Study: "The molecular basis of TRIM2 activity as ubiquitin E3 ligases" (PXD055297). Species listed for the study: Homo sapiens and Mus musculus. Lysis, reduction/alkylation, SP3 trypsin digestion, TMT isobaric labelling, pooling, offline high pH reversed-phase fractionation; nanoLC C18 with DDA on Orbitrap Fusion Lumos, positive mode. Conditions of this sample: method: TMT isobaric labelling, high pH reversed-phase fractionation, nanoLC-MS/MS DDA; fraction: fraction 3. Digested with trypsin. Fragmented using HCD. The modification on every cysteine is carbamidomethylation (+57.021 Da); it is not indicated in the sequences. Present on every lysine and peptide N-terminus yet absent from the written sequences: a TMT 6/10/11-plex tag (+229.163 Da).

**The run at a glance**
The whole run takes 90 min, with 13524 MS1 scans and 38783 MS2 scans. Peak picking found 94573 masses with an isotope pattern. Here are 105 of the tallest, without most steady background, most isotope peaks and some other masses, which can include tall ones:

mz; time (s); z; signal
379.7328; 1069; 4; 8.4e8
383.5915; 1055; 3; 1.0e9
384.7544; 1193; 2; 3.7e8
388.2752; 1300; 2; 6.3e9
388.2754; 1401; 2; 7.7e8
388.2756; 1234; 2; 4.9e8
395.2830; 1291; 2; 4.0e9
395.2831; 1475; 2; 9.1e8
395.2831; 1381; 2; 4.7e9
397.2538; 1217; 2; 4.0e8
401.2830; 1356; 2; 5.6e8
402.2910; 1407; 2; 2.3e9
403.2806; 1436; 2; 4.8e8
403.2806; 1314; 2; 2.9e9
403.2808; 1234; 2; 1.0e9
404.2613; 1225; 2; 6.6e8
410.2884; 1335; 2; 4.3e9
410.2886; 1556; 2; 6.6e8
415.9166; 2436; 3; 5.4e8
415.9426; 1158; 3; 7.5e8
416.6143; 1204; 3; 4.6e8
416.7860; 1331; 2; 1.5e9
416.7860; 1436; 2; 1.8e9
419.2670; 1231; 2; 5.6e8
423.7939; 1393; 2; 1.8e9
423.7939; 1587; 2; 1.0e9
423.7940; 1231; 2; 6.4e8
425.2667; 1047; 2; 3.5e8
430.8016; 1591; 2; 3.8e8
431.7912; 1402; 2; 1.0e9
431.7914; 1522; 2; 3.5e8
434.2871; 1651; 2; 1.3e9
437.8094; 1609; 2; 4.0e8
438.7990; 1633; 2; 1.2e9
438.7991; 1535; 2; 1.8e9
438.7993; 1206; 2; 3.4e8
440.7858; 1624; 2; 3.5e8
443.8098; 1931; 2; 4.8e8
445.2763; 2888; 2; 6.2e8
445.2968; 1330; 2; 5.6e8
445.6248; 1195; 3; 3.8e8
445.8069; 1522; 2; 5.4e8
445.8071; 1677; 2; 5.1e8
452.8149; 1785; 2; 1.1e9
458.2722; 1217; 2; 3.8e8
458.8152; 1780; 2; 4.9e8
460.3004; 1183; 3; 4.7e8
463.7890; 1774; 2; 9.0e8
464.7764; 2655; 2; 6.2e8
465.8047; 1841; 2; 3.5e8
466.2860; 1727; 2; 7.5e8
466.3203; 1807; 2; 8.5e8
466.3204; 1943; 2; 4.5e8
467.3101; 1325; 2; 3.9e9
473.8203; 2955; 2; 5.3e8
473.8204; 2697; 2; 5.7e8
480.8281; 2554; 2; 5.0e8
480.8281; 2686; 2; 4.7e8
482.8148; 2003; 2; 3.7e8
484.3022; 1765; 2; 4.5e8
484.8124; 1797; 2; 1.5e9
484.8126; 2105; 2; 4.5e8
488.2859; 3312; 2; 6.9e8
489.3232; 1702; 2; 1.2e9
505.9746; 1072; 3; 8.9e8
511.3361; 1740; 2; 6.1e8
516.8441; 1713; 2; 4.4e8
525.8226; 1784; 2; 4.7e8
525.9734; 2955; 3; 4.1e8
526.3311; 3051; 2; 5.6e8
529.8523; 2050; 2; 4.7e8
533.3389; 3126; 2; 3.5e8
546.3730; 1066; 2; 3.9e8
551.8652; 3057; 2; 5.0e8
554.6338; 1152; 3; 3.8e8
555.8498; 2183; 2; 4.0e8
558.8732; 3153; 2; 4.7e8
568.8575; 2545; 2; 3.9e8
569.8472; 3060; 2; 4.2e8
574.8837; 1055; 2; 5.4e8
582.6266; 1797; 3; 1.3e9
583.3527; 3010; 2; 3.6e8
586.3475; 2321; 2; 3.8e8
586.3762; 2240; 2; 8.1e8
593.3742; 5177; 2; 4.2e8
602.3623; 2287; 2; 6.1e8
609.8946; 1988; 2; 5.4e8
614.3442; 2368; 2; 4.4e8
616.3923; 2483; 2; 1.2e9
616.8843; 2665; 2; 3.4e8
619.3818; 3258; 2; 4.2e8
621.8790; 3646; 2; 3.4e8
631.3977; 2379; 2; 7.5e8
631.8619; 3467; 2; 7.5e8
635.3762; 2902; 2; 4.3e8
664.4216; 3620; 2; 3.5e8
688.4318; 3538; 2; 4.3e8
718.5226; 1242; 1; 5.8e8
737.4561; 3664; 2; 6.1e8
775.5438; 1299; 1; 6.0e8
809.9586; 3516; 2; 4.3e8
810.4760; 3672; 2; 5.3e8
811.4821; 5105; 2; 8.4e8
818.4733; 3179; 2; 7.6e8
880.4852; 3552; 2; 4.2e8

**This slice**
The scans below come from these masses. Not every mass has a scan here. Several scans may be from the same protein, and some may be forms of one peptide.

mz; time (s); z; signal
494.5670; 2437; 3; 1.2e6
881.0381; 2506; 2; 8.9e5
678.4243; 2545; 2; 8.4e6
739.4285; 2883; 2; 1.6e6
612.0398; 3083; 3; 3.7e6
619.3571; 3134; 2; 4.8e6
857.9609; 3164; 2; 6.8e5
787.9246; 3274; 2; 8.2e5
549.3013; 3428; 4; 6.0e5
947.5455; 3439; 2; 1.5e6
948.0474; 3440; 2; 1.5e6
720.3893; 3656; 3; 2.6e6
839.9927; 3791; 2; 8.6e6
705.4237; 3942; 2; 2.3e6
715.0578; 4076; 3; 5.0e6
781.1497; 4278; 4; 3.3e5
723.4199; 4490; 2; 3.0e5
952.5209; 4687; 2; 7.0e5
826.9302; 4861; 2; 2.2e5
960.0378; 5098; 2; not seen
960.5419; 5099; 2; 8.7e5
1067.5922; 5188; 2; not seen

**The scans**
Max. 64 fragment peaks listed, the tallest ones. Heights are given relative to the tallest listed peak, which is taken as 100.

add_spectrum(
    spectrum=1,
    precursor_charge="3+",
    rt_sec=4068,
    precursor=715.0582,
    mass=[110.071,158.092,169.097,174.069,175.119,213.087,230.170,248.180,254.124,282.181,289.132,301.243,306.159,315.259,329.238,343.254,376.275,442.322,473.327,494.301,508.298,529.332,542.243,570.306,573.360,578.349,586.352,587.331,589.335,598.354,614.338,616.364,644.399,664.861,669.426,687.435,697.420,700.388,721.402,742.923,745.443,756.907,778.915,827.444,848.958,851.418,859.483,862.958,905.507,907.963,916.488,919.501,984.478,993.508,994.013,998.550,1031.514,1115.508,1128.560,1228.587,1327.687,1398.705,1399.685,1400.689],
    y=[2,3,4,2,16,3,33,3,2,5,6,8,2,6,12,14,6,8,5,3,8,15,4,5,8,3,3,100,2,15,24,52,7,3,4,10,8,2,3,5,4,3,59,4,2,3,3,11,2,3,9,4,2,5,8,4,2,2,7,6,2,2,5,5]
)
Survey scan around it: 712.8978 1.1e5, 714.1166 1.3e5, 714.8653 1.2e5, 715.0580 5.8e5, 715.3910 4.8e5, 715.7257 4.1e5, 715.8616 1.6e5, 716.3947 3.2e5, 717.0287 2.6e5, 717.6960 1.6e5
Peak assignments: y1 = 175.119 | y2 = 306.159 | y5 = 587.331 | y8 = 916.488 | y9 = 1031.514 | y10 = 1128.560 | y12 = 1398.705 | y15^2 = 851.418 | y16^2 = 907.963 | b1 = 329.238 | b2 = 442.322 | b3 = 573.360 | b4 = 644.399 | b5 = 745.443 | b6 = 859.483 | b7^2 = 508.298 | b9^2 = 614.338 | b10^2 = 664.861 | b11^2 = 721.402 | b12^2 = 778.915 | b13^2 = 827.444 | b14^2 = 862.958 | b15^2 = 919.501 | y1-NH3 = 158.092 | y2-NH3 = 289.132 | y5-NH3 = 570.306 | b7-NH3 = 998.550 | a1 = 301.243 | internal PA = 169.097 | internal PD = 213.087 | internal PAL = 282.181 | internal PDTLD = 542.243 | intact tag = 230.170
Top candidate: VLMATNRPDTLDPALMR
Certainty: 0.99
Next best: none found

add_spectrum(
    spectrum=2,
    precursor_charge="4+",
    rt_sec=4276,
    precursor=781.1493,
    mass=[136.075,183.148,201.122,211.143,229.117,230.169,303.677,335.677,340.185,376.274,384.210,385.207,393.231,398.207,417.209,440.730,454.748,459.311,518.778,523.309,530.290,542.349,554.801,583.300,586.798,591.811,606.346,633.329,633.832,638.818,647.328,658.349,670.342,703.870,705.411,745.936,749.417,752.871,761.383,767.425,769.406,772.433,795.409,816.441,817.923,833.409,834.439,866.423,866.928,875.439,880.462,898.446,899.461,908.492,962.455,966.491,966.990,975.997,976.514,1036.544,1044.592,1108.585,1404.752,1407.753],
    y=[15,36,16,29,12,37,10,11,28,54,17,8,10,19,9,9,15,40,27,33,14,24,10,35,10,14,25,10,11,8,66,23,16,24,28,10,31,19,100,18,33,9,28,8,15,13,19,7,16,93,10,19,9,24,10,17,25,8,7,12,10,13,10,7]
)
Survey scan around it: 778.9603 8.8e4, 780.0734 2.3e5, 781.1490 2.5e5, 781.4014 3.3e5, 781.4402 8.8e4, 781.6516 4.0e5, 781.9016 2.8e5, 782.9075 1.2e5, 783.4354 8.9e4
Peak assignments: y1 = 376.274 | y2 = 523.309 | y3 = 670.342 | y3^2 = 335.677 | y4 = 833.409 | y4^2 = 417.209 | y5 = 962.455 | y7^2 = 586.798 | b1 = 393.231 | b2 = 530.290 | b3 = 658.349 | b4 = 795.409 | b4^2 = 398.207 | b5 = 908.492 | b5^2 = 454.748 | b6 = 1036.544 | b6^2 = 518.778 | b7^2 = 583.300 | b8^2 = 647.328 | b9^2 = 703.870 | b10^2 = 761.383 | b11^2 = 817.923 | b12^2 = 875.439 | y2-CH4SO = 459.311 | y3-CH4SO = 606.346 | y3-CH4SO^2 = 303.677 | y4-CH4SO = 769.406 | y4-CH4SO^2 = 385.207 | y5-CH4SO = 898.446 | y7-CH4SO = 1108.585 | y7-CH4SO^2 = 554.801 | b8-NH3^2 = 638.818 | b10-NH3^2 = 752.871 | b12-NH3^2 = 866.928 | b14-H2O^2 = 966.491 | b14-NH3^2 = 966.990 | internal PL-CO = 183.148 | internal LS = 201.122 | internal PL = 211.143 | internal LD = 229.117 | internal PLE = 340.185 | imm(Y) = 136.075 | intact tag = 230.169
Top candidate: YHQHLQEQLDLDLSPLEYM[Oxidation]M[Oxidation]K
Certainty: 0.99
Next best: none found

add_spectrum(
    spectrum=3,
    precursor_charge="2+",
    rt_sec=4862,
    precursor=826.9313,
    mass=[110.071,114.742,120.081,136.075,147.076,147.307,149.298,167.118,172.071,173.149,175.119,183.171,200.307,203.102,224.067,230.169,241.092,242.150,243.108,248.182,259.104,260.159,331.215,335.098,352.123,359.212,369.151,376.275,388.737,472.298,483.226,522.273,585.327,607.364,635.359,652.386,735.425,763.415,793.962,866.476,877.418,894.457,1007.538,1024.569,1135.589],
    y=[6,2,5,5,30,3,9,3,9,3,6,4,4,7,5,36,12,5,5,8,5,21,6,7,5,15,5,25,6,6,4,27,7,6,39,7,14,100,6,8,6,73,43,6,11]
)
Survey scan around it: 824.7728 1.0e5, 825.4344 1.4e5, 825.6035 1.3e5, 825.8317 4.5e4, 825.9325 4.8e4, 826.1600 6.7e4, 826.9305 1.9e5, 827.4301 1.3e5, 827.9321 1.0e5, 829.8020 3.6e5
Peak assignments: y1 = 147.076 | y2 = 260.159 | b1 = 359.212 | b2 = 522.273 | b3 = 635.359 | b4 = 763.415 | b5 = 894.457 | b6 = 1007.538 | b7 = 1135.589 | y2-H2O = 242.150 | a1 = 331.215 | a3 = 607.364 | a4 = 735.425 | internal NG = 172.071 | internal NGS-H2O = 241.092 | internal QN = 243.108 | internal NGS = 259.104 | imm(Y) = 136.075 | intact tag = 230.169
Top candidate: EYLQMLQNGSLQ
Certainty: 0.99
Next best: none found

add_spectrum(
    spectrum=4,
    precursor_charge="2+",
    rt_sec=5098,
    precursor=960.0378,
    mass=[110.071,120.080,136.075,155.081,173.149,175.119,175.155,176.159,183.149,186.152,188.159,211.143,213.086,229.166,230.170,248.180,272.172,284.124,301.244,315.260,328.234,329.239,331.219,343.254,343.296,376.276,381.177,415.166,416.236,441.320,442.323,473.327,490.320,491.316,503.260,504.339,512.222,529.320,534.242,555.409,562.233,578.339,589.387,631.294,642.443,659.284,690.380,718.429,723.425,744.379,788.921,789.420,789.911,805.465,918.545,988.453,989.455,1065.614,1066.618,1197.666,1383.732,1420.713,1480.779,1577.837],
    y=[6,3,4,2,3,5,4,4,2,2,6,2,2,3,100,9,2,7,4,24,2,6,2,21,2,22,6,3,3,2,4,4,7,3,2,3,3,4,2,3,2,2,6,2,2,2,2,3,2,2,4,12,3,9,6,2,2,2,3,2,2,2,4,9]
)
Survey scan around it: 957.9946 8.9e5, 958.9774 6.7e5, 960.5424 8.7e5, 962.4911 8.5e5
Peak assignments: y1 = 376.276 | y2 = 490.320 | y3 = 589.387 | y4 = 718.429 | y5 = 805.465 | y6 = 918.545 | y7 = 1065.614 | y12^2 = 788.921 | b1 = 343.254 | b5 = 723.425 | a1 = 315.260 | internal PGE = 284.124 | internal PPGE = 381.177 | internal PGEM = 415.166 | internal PGEMF = 562.233 | internal PPGEMF = 659.284 | imm(F) = 120.080 | intact tag = 230.170
Top candidate: IPPGEMFLSEVNK
Certainty: 0.99
Next best: none found

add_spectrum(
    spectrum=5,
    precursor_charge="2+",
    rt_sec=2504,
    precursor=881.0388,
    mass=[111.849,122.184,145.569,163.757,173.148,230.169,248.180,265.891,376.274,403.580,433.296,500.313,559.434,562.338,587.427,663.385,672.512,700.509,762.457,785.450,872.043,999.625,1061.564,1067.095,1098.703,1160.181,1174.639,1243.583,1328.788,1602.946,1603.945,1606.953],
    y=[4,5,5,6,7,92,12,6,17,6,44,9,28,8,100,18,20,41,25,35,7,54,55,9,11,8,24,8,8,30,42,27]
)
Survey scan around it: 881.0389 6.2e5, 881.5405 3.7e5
Peak assignments: y1 = 376.274 | y2 = 433.296 | y3 = 562.338 | y4 = 663.385 | y5 = 762.457 | y8 = 1061.564 | y9 = 1174.639 | b1 = 587.427 | b2 = 700.509 | b5 = 999.625 | b5^2 = 500.313 | b8 = 1328.788 | a1 = 559.434 | a2 = 672.512 | intact tag = 230.169
Top candidate: KLPSDVTEGK
Certainty: 0.99
Next best: none found

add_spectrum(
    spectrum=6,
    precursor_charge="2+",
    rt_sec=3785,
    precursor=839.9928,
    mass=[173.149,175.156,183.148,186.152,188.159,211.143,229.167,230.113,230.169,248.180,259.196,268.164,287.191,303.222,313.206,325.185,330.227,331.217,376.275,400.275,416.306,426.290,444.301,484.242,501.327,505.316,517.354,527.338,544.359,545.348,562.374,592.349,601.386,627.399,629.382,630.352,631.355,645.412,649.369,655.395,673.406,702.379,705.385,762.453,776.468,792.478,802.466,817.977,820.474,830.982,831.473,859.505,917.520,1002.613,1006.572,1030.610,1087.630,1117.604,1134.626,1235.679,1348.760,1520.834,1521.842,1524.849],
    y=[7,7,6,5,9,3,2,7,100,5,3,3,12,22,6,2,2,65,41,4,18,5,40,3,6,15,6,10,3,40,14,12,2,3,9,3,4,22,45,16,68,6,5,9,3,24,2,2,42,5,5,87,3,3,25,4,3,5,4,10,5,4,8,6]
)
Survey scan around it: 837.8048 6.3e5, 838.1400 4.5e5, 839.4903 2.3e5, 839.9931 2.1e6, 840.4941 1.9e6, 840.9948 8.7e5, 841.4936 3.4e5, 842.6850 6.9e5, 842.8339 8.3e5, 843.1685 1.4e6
Peak assignments: y1 = 376.275 | y2 = 505.316 | y3 = 592.349 | y4 = 649.369 | y5 = 762.453 | y6 = 859.505 | y7 = 1006.572 | y8 = 1134.626 | y9 = 1235.679 | y10 = 1348.760 | b1 = 331.217 | b2 = 444.301 | b3 = 545.348 | b4 = 673.406 | b5 = 820.474 | b6 = 917.520 | b7 = 1030.610 | b8 = 1087.630 | y4-H2O = 631.355 | y8-NH3 = 1117.604 | b2-H2O = 426.290 | b3-H2O = 527.338 | b4-H2O = 655.395 | b5-H2O = 802.466 | a1 = 303.222 | a2 = 416.306 | a3 = 517.354 | a4 = 645.412 | a5 = 792.478 | a7 = 1002.613 | precursor-H2O^2 = 830.982 | precursor-NH3^2 = 831.473 | internal PI-CO = 183.148 | internal PI = 211.143 | internal TQ = 230.113 | internal PIG = 268.164 | internal PIGSE = 484.242 | intact tag = 230.169
Top candidate: TITQFPIGSEK
Certainty: 0.99
Next best: none found

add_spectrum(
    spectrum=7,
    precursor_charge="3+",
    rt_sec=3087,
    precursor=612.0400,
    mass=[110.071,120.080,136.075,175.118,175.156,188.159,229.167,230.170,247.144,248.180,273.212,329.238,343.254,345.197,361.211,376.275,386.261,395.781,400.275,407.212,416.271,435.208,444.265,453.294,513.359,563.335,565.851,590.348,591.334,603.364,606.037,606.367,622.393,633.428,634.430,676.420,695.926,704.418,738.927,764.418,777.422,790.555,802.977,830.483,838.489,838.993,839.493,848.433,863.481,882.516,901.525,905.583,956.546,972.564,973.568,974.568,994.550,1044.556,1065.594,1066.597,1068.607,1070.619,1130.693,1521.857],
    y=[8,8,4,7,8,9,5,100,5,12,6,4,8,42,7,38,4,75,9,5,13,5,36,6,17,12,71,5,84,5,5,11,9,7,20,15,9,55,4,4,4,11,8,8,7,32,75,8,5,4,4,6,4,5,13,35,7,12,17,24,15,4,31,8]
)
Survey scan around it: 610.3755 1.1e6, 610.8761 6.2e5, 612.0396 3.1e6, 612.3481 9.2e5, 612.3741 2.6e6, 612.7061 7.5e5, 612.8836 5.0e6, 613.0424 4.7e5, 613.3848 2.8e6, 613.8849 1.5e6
Peak assignments: y1 = 376.275 | y3 = 790.555 | y3^2 = 395.781 | y4 = 905.583 | y4^2 = 453.294 | y6 = 1130.693 | y6^2 = 565.851 | y7^2 = 622.393 | y8^2 = 695.926 | b1 = 345.197 | b2 = 444.265 | b3 = 591.334 | b4 = 704.418 | b7 = 1044.556 | a2 = 416.271 | a3 = 563.335 | a4 = 676.420 | precursor-H2O^3 = 606.037 | precursor-NH3^3 = 606.367 | internal VF = 247.144 | imm(F) = 120.080 | intact tag = 230.170
Top candidate: DVFIPQDGKK
Certainty: 0.99
Next best: none found

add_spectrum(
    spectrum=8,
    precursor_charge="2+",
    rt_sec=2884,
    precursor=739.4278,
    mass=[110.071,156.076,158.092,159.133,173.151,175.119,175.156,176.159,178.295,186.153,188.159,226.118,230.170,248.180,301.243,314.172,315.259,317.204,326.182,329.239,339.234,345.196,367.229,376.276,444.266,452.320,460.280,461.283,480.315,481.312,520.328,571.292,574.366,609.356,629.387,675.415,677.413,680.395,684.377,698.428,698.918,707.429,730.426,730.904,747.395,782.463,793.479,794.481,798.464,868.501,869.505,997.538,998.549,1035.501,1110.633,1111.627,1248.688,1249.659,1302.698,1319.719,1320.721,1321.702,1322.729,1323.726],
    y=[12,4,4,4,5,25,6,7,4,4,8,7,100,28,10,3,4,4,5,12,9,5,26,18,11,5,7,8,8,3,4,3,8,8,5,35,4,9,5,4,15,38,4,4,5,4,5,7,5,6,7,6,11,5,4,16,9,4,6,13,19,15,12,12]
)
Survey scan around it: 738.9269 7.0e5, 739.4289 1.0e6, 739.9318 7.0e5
Peak assignments: y1 = 175.119 | y6 = 571.292 | y7 = 684.377 | y9 = 868.501 | y10 = 997.538 | y11 = 1110.633 | b1 = 367.229 | b2 = 480.315 | b3 = 609.356 | b4 = 680.395 | b5 = 793.479 | y1-NH3 = 158.092 | a1 = 339.234 | a2 = 452.320 | precursor-NH3^2 = 730.426 | internal IEA = 314.172 | imm(H) = 110.071 | intact tag = 230.170 | b5 iso1 = 794.481 | y9 iso1 = 869.505 | y10 iso1 = 998.549 | y11 iso1 = 1111.627
Top candidate: HIEALLGGPQGR at M+1
Certainty: 0.99
Next best: none found

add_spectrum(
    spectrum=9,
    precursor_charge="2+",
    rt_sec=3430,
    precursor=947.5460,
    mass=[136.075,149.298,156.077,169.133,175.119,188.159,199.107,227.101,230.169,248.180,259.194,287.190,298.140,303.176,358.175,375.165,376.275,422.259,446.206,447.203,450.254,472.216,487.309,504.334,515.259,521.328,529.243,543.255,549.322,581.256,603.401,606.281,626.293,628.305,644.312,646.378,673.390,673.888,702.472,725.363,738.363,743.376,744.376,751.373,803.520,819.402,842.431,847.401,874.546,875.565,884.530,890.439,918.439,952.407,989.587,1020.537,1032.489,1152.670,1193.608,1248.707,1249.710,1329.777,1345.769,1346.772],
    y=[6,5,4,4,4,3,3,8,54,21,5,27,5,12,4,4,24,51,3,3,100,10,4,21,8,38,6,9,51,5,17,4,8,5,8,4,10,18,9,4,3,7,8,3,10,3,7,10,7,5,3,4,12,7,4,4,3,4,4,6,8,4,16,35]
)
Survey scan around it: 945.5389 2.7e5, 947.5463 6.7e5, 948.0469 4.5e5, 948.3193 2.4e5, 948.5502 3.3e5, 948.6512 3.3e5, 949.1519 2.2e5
Peak assignments: y1 = 376.275 | y2 = 504.334 | y3 = 603.401 | y4 = 702.472 | y5 = 803.520 | y6 = 874.546 | y9 = 1248.707 | y10 = 1345.769 | y10^2 = 673.390 | b1 = 287.190 | b2 = 450.254 | b3 = 549.322 | b4 = 646.378 | b7 = 1020.537 | y2-NH3 = 487.309 | a1 = 259.194 | a2 = 422.259 | a3 = 521.328 | internal PPY = 358.175 | internal PYN = 375.165 | internal PYNA = 446.206 | internal PPYN = 472.216 | internal PPYNA = 543.255 | imm(Y) = 136.075 | intact tag = 230.169 | y9 iso1 = 1249.710
Top candidate: GYVPPYNATVVQK
Certainty: 0.99
Next best: none found

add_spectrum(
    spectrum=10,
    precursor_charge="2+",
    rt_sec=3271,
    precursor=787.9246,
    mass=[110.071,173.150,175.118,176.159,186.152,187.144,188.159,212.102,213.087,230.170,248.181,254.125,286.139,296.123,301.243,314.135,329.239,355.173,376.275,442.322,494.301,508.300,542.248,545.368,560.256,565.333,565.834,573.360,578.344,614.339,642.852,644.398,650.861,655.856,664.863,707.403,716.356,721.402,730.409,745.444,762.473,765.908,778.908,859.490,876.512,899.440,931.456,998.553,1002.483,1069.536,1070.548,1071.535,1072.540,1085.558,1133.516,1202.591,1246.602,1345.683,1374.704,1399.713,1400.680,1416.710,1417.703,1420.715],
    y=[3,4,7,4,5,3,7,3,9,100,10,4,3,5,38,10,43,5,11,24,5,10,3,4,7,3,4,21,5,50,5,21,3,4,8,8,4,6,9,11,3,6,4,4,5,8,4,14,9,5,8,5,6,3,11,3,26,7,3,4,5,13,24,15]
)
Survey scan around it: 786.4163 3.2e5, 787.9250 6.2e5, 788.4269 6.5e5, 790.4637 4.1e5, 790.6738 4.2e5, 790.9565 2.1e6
Relative to scan 1, this peptide measures about 568.32 Da lighter. Recurring here: scan 1's b3, b4, b5, b6, b7^2, b9^2, b10^2 and b11^2.
Peak assignments: y5 = 560.256 | y6 = 716.356 | y8 = 931.456 | y9 = 1002.483 | y10 = 1133.516 | y11 = 1246.602 | b1 = 329.239 | b2 = 442.322 | b3 = 573.360 | b4 = 644.398 | b5 = 745.444 | b6 = 859.490 | b7^2 = 508.300 | b9^2 = 614.339 | b10^2 = 664.863 | b11^2 = 721.402 | y5-H2O = 542.248 | b7-NH3 = 998.553 | b10-H2O^2 = 655.856 | a1 = 301.243 | a3 = 545.368 | precursor-H2O^2 = 778.908 | internal PD = 213.087 | internal PDT-H2O = 296.123 | internal PDT = 314.135 | intact tag = 230.170
Top candidate: VLMATNRPDTLD
Certainty: 0.99
Next best: none found

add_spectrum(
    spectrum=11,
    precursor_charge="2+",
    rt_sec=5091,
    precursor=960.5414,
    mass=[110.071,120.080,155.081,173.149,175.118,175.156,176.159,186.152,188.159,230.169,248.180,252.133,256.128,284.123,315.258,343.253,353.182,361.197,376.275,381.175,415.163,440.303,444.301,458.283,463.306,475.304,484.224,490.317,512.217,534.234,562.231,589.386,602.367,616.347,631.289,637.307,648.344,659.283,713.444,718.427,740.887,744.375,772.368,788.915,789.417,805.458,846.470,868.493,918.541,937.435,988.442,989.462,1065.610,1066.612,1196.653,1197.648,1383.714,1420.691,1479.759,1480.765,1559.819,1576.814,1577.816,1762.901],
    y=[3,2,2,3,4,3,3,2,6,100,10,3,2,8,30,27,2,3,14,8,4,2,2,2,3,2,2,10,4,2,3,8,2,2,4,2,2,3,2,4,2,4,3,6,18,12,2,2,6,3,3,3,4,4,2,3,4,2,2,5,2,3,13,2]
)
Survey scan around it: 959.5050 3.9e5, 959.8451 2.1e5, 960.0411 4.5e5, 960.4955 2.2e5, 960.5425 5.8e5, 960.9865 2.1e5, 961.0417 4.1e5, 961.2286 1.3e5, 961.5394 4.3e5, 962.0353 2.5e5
Peak assignments: y1 = 376.275 | y2 = 490.317 | y3 = 589.386 | y4 = 718.427 | y5 = 805.458 | y6 = 918.541 | y7 = 1065.610 | y8 = 1196.653 | y11 = 1479.759 | y12 = 1576.814 | y12^2 = 788.915 | b1 = 343.253 | b2 = 440.303 | a1 = 315.258 | internal PPG = 252.133 | internal PGE = 284.123 | internal PPGE = 381.175 | internal PGEM = 415.163 | internal PPGEM = 512.217 | internal PGEMF = 562.231 | internal PPGEMF = 659.283 | imm(F) = 120.080 | intact tag = 230.169 | y12^2 iso1 = 789.417 | y7 iso1 = 1066.612 | y8 iso1 = 1197.648 | y11 iso1 = 1480.765 | y12 iso1 = 1577.816
Top candidate: IPPGEMFLSEVNK at M+1
Certainty: 0.99
Next best: none found

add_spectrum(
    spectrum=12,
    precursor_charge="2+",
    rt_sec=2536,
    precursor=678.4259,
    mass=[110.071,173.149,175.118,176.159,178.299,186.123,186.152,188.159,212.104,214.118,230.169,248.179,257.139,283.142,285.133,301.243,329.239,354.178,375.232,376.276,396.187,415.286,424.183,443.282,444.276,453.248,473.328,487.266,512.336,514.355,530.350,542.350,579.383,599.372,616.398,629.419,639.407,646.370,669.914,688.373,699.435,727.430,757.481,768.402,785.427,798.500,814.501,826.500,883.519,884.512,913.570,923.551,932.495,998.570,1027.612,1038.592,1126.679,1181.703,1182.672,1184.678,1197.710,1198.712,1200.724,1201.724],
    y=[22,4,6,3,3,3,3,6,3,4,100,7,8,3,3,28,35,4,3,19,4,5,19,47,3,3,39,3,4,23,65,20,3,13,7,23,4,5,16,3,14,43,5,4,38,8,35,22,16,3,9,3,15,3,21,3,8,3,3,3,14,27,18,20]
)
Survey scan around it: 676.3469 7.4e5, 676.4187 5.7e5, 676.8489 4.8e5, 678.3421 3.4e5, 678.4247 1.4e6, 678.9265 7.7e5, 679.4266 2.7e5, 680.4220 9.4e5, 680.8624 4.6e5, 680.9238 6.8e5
Peak assignments: y1 = 376.276 | y2 = 473.328 | y3 = 530.350 | y4 = 629.419 | y5 = 757.481 | y6 = 814.501 | y7 = 913.570 | y8 = 1027.612 | b1 = 329.239 | b2 = 443.282 | b3 = 542.350 | b4 = 599.372 | b5 = 727.430 | b6 = 826.500 | b7 = 883.519 | y3-H2O = 512.336 | a1 = 301.243 | a2 = 415.286 | a3 = 514.355 | a5 = 699.435 | a6 = 798.500 | precursor-NH3^2 = 669.914 | internal NV-CO = 186.123 | internal NV = 214.118 | intact tag = 230.169
Top candidate: VNVGQVGPK
Certainty: 0.99
Next best: none found

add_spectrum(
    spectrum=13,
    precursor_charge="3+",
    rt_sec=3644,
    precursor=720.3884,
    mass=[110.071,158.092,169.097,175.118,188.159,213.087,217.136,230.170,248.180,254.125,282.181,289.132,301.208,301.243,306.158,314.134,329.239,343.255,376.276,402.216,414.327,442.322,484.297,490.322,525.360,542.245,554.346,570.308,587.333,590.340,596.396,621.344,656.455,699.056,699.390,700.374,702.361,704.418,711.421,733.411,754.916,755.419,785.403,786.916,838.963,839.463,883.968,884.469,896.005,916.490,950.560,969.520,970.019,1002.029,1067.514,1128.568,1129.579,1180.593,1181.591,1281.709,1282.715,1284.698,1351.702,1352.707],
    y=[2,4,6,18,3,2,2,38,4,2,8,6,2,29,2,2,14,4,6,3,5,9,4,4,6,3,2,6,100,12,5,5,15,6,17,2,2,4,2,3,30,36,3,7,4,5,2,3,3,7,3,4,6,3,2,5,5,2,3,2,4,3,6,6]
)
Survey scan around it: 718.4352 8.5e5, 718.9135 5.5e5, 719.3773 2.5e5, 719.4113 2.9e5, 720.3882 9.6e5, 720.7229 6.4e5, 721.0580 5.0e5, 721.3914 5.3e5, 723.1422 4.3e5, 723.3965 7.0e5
Against scan 1, this peptide measures about 15.99 Da heavier. Shared peaks include that scan's b1, b2, y1, y2, y5, y8 and y10. Shifted by that mass, divided by the ion's charge: that scan's b12^2 to 786.916.
Peak assignments: y1 = 175.118 | y2 = 306.158 | y5 = 587.333 | y6 = 702.361 | y8 = 916.490 | y10 = 1128.568 | b1 = 329.239 | b2 = 442.322 | b12^2 = 786.916 | y1-NH3 = 158.092 | y2-NH3 = 289.132 | y3-NH3 = 402.216 | y5-NH3 = 570.308 | b3-CH4SO = 525.360 | b4-CH4SO = 596.396 | a1 = 301.243 | a2 = 414.327 | precursor-CH4SO^3 = 699.056 | internal PA = 169.097 | internal PD = 213.087 | internal PAL = 282.181 | internal PDT = 314.134 | internal PDTLD = 542.245 | intact tag = 230.170 | y10 iso1 = 1129.579
Top candidate: VLM[Oxidation]ATNRPDTLDPALMR
Certainty: 0.99
Next best: none found

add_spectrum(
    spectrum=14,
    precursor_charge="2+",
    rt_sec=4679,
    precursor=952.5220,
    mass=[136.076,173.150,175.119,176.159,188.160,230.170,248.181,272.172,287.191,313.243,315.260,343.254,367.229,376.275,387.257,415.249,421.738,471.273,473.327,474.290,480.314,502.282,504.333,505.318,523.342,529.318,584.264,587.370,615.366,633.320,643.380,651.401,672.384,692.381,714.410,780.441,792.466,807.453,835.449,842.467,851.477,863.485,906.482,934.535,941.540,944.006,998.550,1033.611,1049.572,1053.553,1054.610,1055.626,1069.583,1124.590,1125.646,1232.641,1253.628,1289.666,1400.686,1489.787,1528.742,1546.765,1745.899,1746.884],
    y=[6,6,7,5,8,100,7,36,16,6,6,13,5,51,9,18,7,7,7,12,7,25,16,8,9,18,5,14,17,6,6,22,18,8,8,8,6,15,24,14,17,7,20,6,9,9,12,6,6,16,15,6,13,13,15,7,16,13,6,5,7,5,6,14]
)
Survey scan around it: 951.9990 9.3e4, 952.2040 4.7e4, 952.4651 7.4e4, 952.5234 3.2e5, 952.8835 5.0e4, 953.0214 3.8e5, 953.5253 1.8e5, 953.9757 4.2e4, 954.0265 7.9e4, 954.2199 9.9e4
Peak assignments: y1 = 376.275 | y2 = 504.333 | y3 = 651.401 | y4 = 780.441 | y5 = 851.477 | y6 = 998.550 | y7 = 1069.583 | y8 = 1232.641 | y9 = 1289.666 | y11 = 1489.787 | b1 = 287.191 | b2 = 415.249 | b3 = 502.282 | b4 = 615.366 | b5 = 672.384 | b6 = 835.449 | b7 = 906.482 | b8 = 1053.553 | b9 = 1124.590 | b10 = 1253.628 | b11 = 1400.686 | b12 = 1528.742 | a2 = 387.257 | a3 = 474.290 | a4 = 587.370 | a6 = 807.453 | precursor-NH3^2 = 944.006 | imm(Y) = 136.076 | intact tag = 230.170
Top candidate: GQSLGYAFAEFQK
Certainty: 0.99
Next best: none found

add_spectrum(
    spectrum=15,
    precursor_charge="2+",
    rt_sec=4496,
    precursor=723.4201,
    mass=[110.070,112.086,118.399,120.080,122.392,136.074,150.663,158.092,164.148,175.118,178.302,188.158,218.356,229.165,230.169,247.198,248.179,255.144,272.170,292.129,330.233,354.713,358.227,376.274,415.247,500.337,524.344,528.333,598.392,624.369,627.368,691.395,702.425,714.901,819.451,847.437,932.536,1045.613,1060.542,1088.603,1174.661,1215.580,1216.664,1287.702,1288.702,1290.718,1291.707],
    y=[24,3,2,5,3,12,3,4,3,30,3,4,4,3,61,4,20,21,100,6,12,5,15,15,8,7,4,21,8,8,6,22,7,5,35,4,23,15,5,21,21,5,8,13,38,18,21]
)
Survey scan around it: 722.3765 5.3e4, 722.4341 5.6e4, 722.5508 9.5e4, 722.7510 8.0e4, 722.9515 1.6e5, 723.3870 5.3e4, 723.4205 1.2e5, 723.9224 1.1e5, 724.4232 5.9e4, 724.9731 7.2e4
Peak assignments: y1 = 175.118 | y2 = 272.170 | y9 = 1088.603 | b1 = 358.227 | b2 = 415.247 | b3 = 528.333 | b4 = 691.395 | b5 = 819.451 | b6 = 932.536 | b7 = 1045.613 | b8 = 1174.661 | y1-NH3 = 158.092 | y2-NH3 = 255.144 | a1 = 330.233 | a3 = 500.337 | precursor-NH3^2 = 714.901 | internal YQ = 292.129 | imm(R-NH3) = 112.086 | imm(Y) = 136.074 | intact tag = 230.169
Top candidate: QGLYQLLEPR
Certainty: 0.99
Next best: none found

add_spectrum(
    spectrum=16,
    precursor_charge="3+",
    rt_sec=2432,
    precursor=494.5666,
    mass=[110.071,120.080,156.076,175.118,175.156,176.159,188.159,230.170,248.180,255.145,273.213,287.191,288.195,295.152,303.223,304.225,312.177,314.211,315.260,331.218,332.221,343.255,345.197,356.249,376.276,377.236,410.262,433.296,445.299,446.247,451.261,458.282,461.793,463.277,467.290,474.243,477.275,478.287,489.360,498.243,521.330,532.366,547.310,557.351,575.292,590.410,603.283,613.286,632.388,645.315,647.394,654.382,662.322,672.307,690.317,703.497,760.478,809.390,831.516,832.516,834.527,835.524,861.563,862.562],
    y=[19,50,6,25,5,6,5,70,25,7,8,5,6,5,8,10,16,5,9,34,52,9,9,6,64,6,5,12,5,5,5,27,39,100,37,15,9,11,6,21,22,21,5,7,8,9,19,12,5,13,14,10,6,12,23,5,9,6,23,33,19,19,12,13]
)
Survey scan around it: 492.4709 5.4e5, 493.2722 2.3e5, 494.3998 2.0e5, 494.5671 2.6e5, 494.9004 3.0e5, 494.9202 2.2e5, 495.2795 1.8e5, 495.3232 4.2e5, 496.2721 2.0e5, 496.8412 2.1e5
Peak assignments: y1 = 175.118 | y2 = 312.177 | y4 = 498.243 | y5 = 645.315 | b1 = 345.197 | b2 = 474.243 | b3 = 603.283 | b4 = 690.317 | y2-NH3 = 295.152 | b4-H2O = 672.307 | a2 = 446.247 | a3 = 575.292 | a4 = 662.322 | imm(H) = 110.071 | imm(F) = 120.080 | intact tag = 230.170
Top candidate: DEESFFGEHR
Certainty: 0.99
Next best: none found

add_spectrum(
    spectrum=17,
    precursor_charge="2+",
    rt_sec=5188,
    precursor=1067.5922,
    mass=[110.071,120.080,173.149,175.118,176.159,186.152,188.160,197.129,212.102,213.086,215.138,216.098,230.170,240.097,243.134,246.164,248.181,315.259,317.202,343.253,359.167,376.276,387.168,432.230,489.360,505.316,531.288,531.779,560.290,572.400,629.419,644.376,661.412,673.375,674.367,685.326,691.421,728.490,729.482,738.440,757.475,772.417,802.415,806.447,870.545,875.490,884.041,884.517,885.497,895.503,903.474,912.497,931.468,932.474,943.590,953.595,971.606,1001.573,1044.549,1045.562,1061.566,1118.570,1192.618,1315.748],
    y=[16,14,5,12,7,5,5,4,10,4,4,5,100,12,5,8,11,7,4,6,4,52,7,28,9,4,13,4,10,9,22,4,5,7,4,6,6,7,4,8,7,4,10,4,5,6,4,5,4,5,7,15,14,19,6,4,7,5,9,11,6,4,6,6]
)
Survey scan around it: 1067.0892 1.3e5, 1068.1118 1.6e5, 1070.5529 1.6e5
Peak assignments: y1 = 376.276 | y3 = 572.400 | y4 = 629.419 | y5 = 728.490 | y7 = 943.590 | b1 = 317.202 | b2 = 432.230 | b3 = 560.290 | b4 = 673.375 | b5 = 802.415 | b6 = 931.468 | b7 = 1044.549 | y10-NH3 = 1315.748 | imm(F) = 120.080 | intact tag = 230.170
Top candidate: SDQLEELFSQVGPVK
Certainty: 0.99
Next best: none found

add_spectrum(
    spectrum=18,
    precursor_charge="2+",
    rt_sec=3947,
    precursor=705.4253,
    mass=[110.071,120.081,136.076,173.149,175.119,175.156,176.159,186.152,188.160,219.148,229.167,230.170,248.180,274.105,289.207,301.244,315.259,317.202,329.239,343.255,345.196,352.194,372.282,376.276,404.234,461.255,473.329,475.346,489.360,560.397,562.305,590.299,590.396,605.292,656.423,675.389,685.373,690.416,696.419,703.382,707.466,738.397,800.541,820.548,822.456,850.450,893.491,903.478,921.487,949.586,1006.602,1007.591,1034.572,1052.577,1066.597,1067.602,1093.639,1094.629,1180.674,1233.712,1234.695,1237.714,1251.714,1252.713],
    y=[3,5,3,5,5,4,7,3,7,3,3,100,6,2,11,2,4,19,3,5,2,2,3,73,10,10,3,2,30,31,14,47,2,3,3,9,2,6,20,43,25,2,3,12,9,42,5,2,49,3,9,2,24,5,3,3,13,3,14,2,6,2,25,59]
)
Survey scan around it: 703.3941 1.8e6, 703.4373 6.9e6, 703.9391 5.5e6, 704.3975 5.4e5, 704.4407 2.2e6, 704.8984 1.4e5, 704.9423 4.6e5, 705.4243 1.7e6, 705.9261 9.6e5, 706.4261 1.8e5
Peak assignments: y1 = 376.276 | y2 = 489.360 | y3 = 560.397 | y4 = 707.466 | y5 = 820.548 | y6 = 949.586 | y8 = 1093.639 | b1 = 317.202 | b2 = 404.234 | b3 = 461.255 | b4 = 590.299 | b5 = 703.382 | b6 = 850.450 | b7 = 921.487 | b8 = 1034.572 | b5-H2O = 685.373 | b7-H2O = 903.478 | a1 = 289.207 | a4 = 562.305 | a5 = 675.389 | a6 = 822.456 | a7 = 893.491 | precursor-H2O^2 = 696.419 | internal SGE = 274.105 | imm(F) = 120.081 | intact tag = 230.170
Top candidate: SSGELFAIK
Certainty: 0.99
Next best: none found

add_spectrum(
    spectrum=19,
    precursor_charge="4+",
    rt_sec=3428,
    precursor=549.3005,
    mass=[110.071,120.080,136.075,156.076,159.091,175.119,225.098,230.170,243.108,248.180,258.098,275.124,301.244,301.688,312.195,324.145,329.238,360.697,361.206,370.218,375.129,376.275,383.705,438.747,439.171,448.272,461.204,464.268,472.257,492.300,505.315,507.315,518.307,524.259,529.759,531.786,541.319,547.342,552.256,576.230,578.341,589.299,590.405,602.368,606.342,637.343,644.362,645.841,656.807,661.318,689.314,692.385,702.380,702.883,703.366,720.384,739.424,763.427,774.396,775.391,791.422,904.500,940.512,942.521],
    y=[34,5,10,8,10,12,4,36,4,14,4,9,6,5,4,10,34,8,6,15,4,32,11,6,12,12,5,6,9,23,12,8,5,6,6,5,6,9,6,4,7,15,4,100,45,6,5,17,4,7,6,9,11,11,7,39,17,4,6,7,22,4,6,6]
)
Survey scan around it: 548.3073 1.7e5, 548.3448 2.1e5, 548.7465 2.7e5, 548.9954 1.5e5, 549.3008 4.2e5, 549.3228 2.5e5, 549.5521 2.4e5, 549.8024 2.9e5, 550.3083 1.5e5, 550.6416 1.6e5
Peak assignments: y1 = 376.275 | y2 = 505.315 | y3 = 602.368 | y3^2 = 301.688 | y4 = 739.424 | y4^2 = 370.218 | y5^2 = 438.747 | y6^2 = 531.786 | y7^2 = 589.299 | y8^2 = 645.841 | y9^2 = 702.380 | b1 = 329.238 | b2 = 492.300 | b3 = 606.342 | b4 = 720.384 | b5 = 791.422 | b6 = 904.500 | b5-NH3 = 774.396 | a1 = 301.244 | a4 = 692.385 | a5 = 763.427 | internal HH = 275.124 | internal WH = 324.145 | internal DWH = 439.171 | internal WHH = 461.204 | internal IDWH = 552.256 | internal DWHH = 576.230 | imm(H) = 110.071 | imm(Y) = 136.075 | imm(W) = 159.091 | intact tag = 230.170 | y9^2 iso1 = 702.883
Top candidate: VYNNALIDWHHPEK
Certainty: 0.99
Next best: none found

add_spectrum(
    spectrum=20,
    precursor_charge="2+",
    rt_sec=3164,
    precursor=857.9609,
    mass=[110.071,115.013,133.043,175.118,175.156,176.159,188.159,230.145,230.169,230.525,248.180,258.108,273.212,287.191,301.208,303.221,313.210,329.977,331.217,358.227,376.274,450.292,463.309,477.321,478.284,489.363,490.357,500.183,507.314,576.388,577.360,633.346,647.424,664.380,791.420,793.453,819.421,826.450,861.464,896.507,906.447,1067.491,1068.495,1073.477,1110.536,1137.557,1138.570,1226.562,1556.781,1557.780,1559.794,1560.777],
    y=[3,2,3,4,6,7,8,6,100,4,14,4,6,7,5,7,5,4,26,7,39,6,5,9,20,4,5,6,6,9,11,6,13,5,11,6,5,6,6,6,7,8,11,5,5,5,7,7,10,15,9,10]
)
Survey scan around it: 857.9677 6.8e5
Peak assignments: y1 = 376.274 | y2 = 477.321 | y6 = 896.507 | b1 = 301.208 | b2 = 358.227 | b6 = 819.421 | b7 = 906.447 | b9 = 1110.536 | a1 = 273.212 | a6 = 791.420 | intact tag = 230.169
Top candidate: AGSTSWSGFQTK
Certainty: 0.99
Next best: none found

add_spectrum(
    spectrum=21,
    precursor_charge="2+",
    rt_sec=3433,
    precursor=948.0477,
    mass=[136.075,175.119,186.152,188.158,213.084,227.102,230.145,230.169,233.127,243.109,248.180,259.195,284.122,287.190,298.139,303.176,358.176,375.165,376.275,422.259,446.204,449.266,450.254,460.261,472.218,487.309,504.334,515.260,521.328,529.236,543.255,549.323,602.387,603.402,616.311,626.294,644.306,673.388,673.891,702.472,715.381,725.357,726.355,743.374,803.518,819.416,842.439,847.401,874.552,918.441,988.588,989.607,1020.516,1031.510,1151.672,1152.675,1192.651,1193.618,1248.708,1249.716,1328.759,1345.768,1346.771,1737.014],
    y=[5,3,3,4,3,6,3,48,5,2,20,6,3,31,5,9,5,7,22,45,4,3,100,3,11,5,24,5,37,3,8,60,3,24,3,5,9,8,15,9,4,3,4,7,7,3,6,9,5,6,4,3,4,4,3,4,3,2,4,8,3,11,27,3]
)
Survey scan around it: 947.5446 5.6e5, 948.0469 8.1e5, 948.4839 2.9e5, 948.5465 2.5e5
Peak assignments: y1 = 376.275 | y2 = 504.334 | y3 = 603.402 | y4 = 702.472 | y5 = 803.518 | y6 = 874.552 | y7 = 988.588 | y8 = 1151.672 | y9 = 1248.708 | y10 = 1345.768 | y10^2 = 673.388 | b1 = 287.190 | b2 = 450.254 | b3 = 549.323 | y2-NH3 = 487.309 | a1 = 259.195 | a2 = 422.259 | a3 = 521.328 | internal PPY = 358.176 | internal PYN = 375.165 | internal PYNA = 446.204 | internal PPYN = 472.218 | internal PPYNA = 543.255 | internal PPYNAT = 644.306 | imm(Y) = 136.075 | intact tag = 230.169 | y10^2 iso1 = 673.891 | y8 iso1 = 1152.675 | y9 iso1 = 1249.716 | y10 iso1 = 1346.771
Top candidate: GYVPPYNATVVQK at M+1
Certainty: 0.99
Next best: none found

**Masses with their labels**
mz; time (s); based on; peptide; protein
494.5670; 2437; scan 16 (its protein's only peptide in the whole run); DEESFFGEHR; Alkbh7 (rests on one peptide)
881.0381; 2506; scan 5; KLPSDVTEGK; Rbm28
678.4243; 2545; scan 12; VNVGQVGPK; Thsd7a
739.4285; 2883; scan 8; HIEALLGGPQGR at M+1; Cars1
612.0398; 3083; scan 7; DVFIPQDGKK; Cars1
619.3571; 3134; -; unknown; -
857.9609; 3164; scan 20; AGSTSWSGFQTK; Rbm28
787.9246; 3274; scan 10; VLMATNRPDTLD; Psmc2
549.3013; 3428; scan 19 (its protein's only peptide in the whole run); VYNNALIDWHHPEK; Trim36 (rests on one peptide)
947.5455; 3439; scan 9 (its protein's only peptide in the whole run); GYVPPYNATVVQK; Qrsl1 (rests on one peptide)
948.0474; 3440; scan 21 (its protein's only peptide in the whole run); GYVPPYNATVVQK at M+1; Qrsl1 (rests on one peptide)
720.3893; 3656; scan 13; VLM[Oxidation]ATNRPDTLDPALMR; Psmc2
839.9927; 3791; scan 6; TITQFPIGSEK; Thsd7a
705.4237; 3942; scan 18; SSGELFAIK; Pkn1
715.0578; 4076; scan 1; VLMATNRPDTLDPALMR; Psmc2
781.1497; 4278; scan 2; YHQHLQEQLDLDLSPLEYM[Oxidation]M[Oxidation]K; Abcf2
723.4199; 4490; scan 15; QGLYQLLEPR; Atp6v1e1
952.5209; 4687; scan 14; GQSLGYAFAEFQK; Rbm28
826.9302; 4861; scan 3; EYLQMLQNGSLQ; Cars1
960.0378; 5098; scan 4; IPPGEMFLSEVNK; a variant or close relative of Cars1
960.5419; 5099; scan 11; IPPGEMFLSEVNK at M+1; a variant or close relative of Cars1
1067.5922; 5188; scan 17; SDQLEELFSQVGPVK; Rbm28

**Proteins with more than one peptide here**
- Scans 1, 10 and 13: 2 peptides of 26S proteasome regulatory subunit 7 (Psmc2, P46471). These scans cover residues 317-333 of its 433 residues.
- Scans 3, 4, 7, 8 and 11: 4 peptides of Cysteine--tRNA ligase, cytoplasmic (Cars1, Q9ER72) or of its close relatives.
- Scans 5, 14, 17 and 20: 4 peptides of RNA-binding protein 28 (Rbm28, Q8CGC6). These scans cover residues 17-31, 316-325, 527-539 and 632-643 of its 750 residues.
- Scans 6 and 12: 2 peptides of Thrombospondin type-1 domain-containing protein 7A (Thsd7a, Q69ZU6). These scans cover residues 380-390 and 731-739 of its 1645 residues.